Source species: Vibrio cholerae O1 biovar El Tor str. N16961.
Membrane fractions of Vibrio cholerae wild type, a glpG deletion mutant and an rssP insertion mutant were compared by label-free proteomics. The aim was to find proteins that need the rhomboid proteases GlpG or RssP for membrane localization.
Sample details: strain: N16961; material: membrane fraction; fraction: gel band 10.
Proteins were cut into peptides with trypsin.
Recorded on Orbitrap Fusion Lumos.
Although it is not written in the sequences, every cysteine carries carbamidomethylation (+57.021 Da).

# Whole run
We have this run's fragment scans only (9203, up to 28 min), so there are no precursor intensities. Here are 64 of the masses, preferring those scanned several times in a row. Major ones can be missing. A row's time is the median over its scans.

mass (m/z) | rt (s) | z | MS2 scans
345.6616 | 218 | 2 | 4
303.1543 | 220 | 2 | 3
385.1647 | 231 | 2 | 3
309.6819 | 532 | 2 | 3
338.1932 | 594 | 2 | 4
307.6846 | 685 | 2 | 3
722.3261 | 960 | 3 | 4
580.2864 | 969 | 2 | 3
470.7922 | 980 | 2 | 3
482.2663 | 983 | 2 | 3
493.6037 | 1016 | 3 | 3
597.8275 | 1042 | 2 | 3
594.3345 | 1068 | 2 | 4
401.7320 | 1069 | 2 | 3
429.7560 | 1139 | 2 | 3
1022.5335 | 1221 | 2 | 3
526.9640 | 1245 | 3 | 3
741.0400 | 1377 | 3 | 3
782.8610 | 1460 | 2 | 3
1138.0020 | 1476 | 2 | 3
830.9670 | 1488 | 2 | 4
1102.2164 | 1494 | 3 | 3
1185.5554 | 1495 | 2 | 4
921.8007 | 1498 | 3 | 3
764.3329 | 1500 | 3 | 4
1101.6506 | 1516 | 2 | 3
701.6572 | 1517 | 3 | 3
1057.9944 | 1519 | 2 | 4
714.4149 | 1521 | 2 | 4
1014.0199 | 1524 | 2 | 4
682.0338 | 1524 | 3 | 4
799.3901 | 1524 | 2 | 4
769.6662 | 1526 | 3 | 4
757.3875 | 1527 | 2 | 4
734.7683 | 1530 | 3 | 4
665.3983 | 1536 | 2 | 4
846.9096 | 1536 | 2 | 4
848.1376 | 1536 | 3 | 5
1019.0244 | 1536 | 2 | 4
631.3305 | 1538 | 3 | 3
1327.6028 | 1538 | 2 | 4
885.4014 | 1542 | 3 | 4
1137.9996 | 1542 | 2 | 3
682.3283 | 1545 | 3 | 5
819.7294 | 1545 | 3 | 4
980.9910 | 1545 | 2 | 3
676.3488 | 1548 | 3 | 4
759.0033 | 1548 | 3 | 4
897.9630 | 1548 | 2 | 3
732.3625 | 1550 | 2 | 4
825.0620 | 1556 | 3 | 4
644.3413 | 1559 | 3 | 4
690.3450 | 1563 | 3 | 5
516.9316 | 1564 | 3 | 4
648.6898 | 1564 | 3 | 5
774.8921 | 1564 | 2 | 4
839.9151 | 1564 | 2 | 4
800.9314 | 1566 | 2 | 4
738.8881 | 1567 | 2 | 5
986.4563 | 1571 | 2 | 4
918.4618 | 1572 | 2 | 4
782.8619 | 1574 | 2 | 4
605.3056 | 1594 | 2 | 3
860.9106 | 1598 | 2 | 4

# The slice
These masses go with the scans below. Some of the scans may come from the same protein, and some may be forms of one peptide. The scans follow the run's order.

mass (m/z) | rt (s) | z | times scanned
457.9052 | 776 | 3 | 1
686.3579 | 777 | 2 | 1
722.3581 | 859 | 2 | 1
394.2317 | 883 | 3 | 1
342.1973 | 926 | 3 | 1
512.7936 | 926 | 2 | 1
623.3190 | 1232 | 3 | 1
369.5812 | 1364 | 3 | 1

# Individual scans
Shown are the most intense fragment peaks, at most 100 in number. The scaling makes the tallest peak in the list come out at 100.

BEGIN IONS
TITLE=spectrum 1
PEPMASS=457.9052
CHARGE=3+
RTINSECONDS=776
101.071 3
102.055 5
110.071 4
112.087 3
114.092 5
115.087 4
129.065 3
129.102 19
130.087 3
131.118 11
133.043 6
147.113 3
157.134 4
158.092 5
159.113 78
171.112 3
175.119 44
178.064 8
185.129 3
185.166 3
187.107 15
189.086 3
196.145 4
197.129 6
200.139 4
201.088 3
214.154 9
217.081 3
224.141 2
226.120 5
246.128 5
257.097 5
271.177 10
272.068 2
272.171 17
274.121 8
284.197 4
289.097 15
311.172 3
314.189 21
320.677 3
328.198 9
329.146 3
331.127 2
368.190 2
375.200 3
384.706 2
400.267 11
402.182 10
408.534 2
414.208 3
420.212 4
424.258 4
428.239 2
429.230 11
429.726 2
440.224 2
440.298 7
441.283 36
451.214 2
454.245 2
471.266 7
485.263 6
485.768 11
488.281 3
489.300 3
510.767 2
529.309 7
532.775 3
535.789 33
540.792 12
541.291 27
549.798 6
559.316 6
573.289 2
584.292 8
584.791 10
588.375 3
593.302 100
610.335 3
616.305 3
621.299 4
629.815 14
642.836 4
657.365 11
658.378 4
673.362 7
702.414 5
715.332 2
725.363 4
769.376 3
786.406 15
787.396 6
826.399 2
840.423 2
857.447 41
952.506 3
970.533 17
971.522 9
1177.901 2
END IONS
Possible sequences:
1. ICQIAEQEKPR - firm, 99%
Peak labels: 101.071 [imm Q], 102.055 [imm E], 112.087 [imm R-NH3], 133.043 [imm C(cam)], 158.092 [y1-NH3], 175.119 [y1], 246.128 [a2], 272.171 [y2], 274.121 [b2], 320.677 [y5-NH3++], 329.146 [AEQ internal], 384.706 [y6-H2O++], 400.267 [y3], 402.182 [b3], 420.212 [y10+++], 429.230 [y7++], 485.768 [y8++], 529.309 [y4], 540.792 [y9-H2O++], 541.291 [y9-NH3++], 549.798 [y9++], 621.299 [y10-NH3++], 629.815 [y10++], 657.365 [y5], 769.376 [y6-NH3], 786.406 [y6], 840.423 [y7-NH3], 857.447 [y7], 970.533 [y8]

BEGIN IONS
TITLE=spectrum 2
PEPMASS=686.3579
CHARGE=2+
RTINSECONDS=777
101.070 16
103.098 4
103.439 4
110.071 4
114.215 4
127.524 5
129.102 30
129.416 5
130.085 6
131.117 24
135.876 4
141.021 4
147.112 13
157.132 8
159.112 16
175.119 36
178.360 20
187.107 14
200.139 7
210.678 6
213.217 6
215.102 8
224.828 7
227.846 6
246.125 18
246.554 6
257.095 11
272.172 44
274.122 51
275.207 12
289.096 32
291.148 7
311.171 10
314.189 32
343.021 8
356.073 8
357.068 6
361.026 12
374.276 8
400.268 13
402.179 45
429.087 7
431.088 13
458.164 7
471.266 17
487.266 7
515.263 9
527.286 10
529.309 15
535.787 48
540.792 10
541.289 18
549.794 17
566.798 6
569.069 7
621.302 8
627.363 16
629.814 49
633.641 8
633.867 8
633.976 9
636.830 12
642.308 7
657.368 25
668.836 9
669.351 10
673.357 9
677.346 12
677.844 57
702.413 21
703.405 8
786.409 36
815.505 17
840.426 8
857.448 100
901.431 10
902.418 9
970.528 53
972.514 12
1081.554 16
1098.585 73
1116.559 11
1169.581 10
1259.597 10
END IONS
The same neutral mass as scan 1, in a different charge state and at about the same time. Recurring here: scan 1's y3, y4, y5, y6, y7, y8, y9++ and y10++.
Possible sequences:
1. ICQIAEQEKPR - firm, 99%
Peak labels: 101.070 [imm Q], 175.119 [y1], 246.125 [a2], 272.172 [y2], 274.122 [b2], 289.096 [CQ internal], 400.268 [y3], 402.179 [b3], 487.266 [a4], 515.263 [b4], 529.309 [y4], 540.792 [y9-H2O++], 541.289 [y9-NH3++], 549.794 [y9++], 621.302 [y10-NH3++], 629.814 [y10++], 657.368 [y5], 677.346 [p-H2O++], 677.844 [p-NH3++], 786.409 [y6], 840.426 [y7-NH3], 857.448 [y7], 970.528 [y8], 1081.554 [y9-NH3], 1098.585 [y9]

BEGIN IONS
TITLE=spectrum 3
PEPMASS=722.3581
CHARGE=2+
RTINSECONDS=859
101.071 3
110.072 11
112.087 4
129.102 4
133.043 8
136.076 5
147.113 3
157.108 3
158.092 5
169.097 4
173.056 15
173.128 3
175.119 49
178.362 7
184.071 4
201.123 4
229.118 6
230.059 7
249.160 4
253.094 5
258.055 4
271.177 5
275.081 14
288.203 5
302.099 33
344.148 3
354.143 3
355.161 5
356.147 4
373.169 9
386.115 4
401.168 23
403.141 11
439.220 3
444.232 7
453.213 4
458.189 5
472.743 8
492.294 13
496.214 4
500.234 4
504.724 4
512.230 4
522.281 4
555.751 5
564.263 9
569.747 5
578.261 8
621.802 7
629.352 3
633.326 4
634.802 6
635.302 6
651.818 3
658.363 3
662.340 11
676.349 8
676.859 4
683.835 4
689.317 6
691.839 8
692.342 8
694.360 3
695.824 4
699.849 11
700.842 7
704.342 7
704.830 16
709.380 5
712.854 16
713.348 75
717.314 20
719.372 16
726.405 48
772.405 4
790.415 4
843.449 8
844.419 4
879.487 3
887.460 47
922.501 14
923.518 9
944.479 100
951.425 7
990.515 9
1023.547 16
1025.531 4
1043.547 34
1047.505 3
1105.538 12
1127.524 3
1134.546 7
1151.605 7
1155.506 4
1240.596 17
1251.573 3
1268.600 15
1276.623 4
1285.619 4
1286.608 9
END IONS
Possible sequences:
1. GDEVVGPAGPTTSTR - firm, 99%
Peak labels: 112.087 [imm R-NH3], 157.108 [y1-H2O], 158.092 [y1-NH3], 169.097 [PA internal], 173.056 [b2], 175.119 [y1], 201.123 [EV-CO internal], 229.118 [EV internal], 302.099 [b3], 344.148 [DEV internal], 373.169 [a4], 401.168 [b4], 444.232 [y9++], 472.743 [y10++], 500.234 [b5], 522.281 [y11++], 662.340 [y6], 713.348 [p-H2O++], 719.372 [y7], 772.405 [y8-H2O], 790.415 [y8], 887.460 [y9], 944.479 [y10], 1025.531 [y11-H2O], 1043.547 [y11], 1251.573 [b14-H2O]
Probably co-isolated: CNQTGRPHGFLR (2+), giving 275.081 [b2], 288.203 [y2], 403.141 [b3], 492.294 [y4], 629.352 [y5], 717.314 [b6], 726.405 [y6], 951.425 [b8], 1155.506 [b10], 1268.600 [b11]

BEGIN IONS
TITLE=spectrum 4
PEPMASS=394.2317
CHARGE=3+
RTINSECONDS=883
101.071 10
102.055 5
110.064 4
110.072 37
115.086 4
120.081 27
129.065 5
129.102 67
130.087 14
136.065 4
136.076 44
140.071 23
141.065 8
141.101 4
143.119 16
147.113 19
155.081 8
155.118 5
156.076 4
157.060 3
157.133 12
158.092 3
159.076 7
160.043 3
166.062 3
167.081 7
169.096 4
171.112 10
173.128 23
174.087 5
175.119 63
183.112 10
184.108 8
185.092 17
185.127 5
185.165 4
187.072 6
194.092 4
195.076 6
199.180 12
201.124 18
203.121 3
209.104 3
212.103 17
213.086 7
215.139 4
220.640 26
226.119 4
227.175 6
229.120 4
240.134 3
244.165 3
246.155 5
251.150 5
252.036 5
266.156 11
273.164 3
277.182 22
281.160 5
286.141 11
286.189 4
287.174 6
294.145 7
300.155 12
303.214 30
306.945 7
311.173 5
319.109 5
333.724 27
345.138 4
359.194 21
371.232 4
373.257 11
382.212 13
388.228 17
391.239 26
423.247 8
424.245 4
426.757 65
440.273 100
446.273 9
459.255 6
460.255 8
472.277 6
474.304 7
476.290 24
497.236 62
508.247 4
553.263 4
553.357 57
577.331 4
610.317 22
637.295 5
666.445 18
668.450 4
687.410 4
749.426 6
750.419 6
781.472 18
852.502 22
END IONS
Possible sequences:
1. QTVADIIHKR - firm, 99%
Peak labels: 101.071 [a1], 110.072 [imm H], 143.119 [VA-CO internal], 158.092 [y1-NH3], 159.076 [AD-CO internal], 171.112 [VA internal], 173.128 [TV-CO internal], 175.119 [y1], 183.112 [TV-H2O internal], 187.072 [AD internal], 199.180 [II-CO internal], 201.124 [TV internal], 212.103 [b2-H2O], 213.086 [b2-NH3], 220.640 [y3++], 227.175 [II internal], 229.120 [DI internal], 251.150 [IH internal], 277.182 [y4++], 286.141 [VAD internal], 286.189 [y2-NH3], 300.155 [ADI internal], 303.214 [y2], 311.173 [b3-H2O], 333.724 [y5++], 382.212 [b4-H2O], 388.228 [p-H2O+++], 391.239 [y6++], 423.247 [y3-NH3], 426.757 [y7++], 440.273 [y3], 476.290 [y8++], 497.236 [b5-H2O], 553.357 [y4], 610.317 [b6-H2O], 666.445 [y5], 781.472 [y6], 852.502 [y7]

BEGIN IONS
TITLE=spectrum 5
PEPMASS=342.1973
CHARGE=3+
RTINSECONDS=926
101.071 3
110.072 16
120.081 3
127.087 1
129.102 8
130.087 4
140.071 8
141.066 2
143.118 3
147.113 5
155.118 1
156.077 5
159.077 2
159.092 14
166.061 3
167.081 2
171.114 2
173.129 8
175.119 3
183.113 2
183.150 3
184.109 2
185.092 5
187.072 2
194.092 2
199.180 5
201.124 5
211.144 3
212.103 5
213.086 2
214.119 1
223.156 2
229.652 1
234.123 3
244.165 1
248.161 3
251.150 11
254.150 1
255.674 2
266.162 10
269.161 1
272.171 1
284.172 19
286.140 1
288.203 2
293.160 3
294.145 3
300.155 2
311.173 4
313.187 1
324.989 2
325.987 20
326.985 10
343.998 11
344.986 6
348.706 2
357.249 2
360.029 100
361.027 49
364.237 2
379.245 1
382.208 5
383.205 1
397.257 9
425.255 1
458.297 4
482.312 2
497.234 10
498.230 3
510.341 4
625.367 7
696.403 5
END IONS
Relative to scan 4, the neutral mass is about 156.10 Da lighter. Moved by the same mass, divided by the ion's charge: scan 4's y2 to 147.113 (y1 here), y3 to 284.172 (y2 here), y4 to 397.257 (y3 here), y5 to 510.341 (y4 here), y5++ to 255.674 (y4++ here).
Possible sequences:
1. QTVADIIHK - firm, 99%
Peak labels: 101.071 [a1], 110.072 [imm H], 129.102 [y1-H2O], 130.087 [y1-NH3], 147.113 [y1], 212.103 [b2-H2O], 213.086 [b2-NH3], 255.674 [y4++], 266.162 [y2-H2O], 284.172 [y2], 286.140 [VAD internal], 300.155 [ADI internal], 311.173 [b3-H2O], 313.187 [y5++], 348.706 [y6++], 364.237 [IIH internal], 379.245 [y3-H2O], 382.208 [b4-H2O], 397.257 [y3], 497.234 [b5-H2O], 510.341 [y4], 625.367 [y5], 696.403 [y6]

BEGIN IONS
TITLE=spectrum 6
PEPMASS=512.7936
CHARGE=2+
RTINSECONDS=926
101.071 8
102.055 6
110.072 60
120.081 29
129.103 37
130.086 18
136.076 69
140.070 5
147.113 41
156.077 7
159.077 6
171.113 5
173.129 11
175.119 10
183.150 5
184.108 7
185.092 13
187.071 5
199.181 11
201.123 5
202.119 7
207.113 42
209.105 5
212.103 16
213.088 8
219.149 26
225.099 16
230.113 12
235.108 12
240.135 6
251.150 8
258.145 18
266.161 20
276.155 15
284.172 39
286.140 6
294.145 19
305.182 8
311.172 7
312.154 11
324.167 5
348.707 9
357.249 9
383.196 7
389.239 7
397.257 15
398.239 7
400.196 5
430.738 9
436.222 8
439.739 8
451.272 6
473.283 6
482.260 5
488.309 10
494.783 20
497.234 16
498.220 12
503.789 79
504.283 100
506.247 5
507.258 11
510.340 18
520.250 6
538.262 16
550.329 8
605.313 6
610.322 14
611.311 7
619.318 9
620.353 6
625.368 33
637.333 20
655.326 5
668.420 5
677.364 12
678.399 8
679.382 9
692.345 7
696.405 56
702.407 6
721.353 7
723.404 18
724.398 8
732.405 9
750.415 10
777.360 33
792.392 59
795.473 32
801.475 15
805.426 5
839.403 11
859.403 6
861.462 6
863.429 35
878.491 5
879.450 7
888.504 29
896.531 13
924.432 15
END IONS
Same neutral mass as scan 5, in a different charge state and at about the same time. Shared peaks include scan 5's y1, y2, y3, y4, y5, y6 and y6++.
Possible sequences:
1. QTVADIIHK - firm, 99%
Peak labels: 101.071 [a1], 110.072 [imm H], 129.103 [y1-H2O], 130.086 [y1-NH3], 147.113 [y1], 159.077 [AD-CO internal], 171.113 [VA internal], 173.129 [TV-CO internal], 187.071 [AD internal], 201.123 [TV internal], 202.119 [a2], 212.103 [b2-H2O], 213.088 [b2-NH3], 230.113 [b2], 251.150 [IH internal], 266.161 [y2-H2O], 284.172 [y2], 286.140 [VAD internal], 311.172 [b3-H2O], 312.154 [b3-NH3], 348.707 [y6++], 383.196 [b4-NH3], 389.239 [y7-H2O++], 397.257 [y3], 398.239 [y7++], 430.738 [b8-H2O++], 439.739 [b8++], 497.234 [b5-H2O], 498.220 [b5-NH3], 503.789 [p-H2O++], 504.283 [p-NH3++], 510.340 [y4], 610.322 [b6-H2O], 611.311 [b6-NH3], 625.368 [y5], 678.399 [y6-H2O], 679.382 [y6-NH3], 696.405 [y6], 723.404 [b7-H2O], 795.473 [y7]
Probably co-isolated: HSVVDVIEK (2+), giving 225.099 [b2], 276.155 [y2], 324.167 [b3], 488.309 [y4], 538.262 [b5], 637.333 [b6], 702.407 [y6], 750.415 [b7], 801.475 [y7], 888.504 [y8]

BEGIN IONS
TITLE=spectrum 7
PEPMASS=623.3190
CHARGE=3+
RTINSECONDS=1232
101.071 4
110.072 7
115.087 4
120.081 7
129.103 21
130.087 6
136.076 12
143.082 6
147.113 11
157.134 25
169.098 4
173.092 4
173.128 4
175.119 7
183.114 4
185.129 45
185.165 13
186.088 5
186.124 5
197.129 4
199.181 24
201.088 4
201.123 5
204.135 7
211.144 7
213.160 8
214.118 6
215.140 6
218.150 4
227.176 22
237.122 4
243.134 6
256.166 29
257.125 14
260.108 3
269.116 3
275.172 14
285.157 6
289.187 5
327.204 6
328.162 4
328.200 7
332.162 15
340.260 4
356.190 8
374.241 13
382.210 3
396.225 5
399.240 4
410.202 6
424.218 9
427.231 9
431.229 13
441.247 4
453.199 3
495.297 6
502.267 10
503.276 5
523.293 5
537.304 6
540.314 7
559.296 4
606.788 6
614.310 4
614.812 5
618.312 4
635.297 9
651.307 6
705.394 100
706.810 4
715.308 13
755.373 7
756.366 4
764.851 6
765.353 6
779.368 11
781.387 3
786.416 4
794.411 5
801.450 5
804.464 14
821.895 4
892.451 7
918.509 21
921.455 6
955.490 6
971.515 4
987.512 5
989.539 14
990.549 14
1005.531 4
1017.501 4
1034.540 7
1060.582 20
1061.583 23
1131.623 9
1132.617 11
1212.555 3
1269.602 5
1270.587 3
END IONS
Possible sequences:
1. LLIVCGPCSIHDVDAAK - firm, 99%
Peak labels: 110.072 [imm H], 129.103 [y1-H2O], 130.087 [y1-NH3], 147.113 [y1], 199.181 [a2], 201.123 [y2-NH3], 218.150 [y2], 227.176 [b2], 289.187 [y3], 340.260 [b3], 503.276 [y5], 606.788 [y11++], 618.312 [y6], 635.297 [y12++], 706.810 [y13-NH3++], 715.308 [y13++], 755.373 [y7], 764.851 [y14++], 765.353 [y14++ isotope], 781.387 [b14-H2O++], 955.490 [y9], 1212.555 [y11], 1269.602 [y12]

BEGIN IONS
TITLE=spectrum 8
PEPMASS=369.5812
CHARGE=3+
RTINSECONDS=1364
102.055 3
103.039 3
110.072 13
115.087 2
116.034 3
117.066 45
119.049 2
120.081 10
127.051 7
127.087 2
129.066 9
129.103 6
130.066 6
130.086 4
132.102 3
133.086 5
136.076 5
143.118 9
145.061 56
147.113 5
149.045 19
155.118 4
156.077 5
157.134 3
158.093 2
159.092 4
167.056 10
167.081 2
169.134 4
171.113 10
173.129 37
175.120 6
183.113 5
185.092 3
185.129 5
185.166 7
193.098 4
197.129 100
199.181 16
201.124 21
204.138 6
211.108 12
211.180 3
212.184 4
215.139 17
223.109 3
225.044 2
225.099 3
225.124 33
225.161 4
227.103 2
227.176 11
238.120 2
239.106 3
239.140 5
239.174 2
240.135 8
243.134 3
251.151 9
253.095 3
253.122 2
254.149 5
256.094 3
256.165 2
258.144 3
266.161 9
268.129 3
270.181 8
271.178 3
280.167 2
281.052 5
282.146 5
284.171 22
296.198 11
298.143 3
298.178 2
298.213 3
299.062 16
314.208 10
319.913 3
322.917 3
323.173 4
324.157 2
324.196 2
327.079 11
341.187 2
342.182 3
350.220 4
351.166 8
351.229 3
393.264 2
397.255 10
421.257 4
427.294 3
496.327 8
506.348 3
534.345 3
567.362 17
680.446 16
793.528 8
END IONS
Possible sequences:
1. LSLLLAVLHK - firm, 99%
Peak labels: 110.072 [imm H], 129.103 [y1-H2O], 130.086 [y1-NH3], 147.113 [y1], 173.129 [a2], 183.113 [b2-H2O], 201.124 [b2], 266.161 [y2-H2O], 284.171 [y2], 296.198 [b3-H2O], 298.213 [LLA internal], 314.208 [b3], 350.220 [VLH internal], 397.255 [y3], 421.257 [AVLH internal], 427.294 [b4], 496.327 [y4], 567.362 [y5], 680.446 [y6], 793.528 [y7]

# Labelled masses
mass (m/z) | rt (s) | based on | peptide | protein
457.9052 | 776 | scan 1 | ICQIAEQEKPR | radA
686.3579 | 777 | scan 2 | ICQIAEQEKPR | radA
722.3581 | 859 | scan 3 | GDEVVGPAGPTTSTR | Fumarate hydratase class I (Q9KSF2)
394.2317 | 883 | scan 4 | QTVADIIHKR | Phospho-2-dehydro-3-deoxyheptonate aldolase (Q9KU34)
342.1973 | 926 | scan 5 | QTVADIIHK | Phospho-2-dehydro-3-deoxyheptonate aldolase (Q9KU34)
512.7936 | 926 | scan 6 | QTVADIIHK | Phospho-2-dehydro-3-deoxyheptonate aldolase (Q9KU34)
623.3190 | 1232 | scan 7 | LLIVCGPCSIHDVDAAK | Phospho-2-dehydro-3-deoxyheptonate aldolase (Q9KU34)
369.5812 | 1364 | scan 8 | LSLLLAVLHK | radA

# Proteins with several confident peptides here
- Scans 1, 2 and 8: 2 peptides of DNA repair protein RadA (radA, Q9KPM4). These scans cover residues 161-171 and 337-346 of its 459 residues.
- Scans 4, 5, 6 and 7: 3 peptides of Phospho-2-dehydro-3-deoxyheptonate aldolase (VC_0695, Q9KU34). These scans cover residues 42-51 and 55-71 of its 357 residues.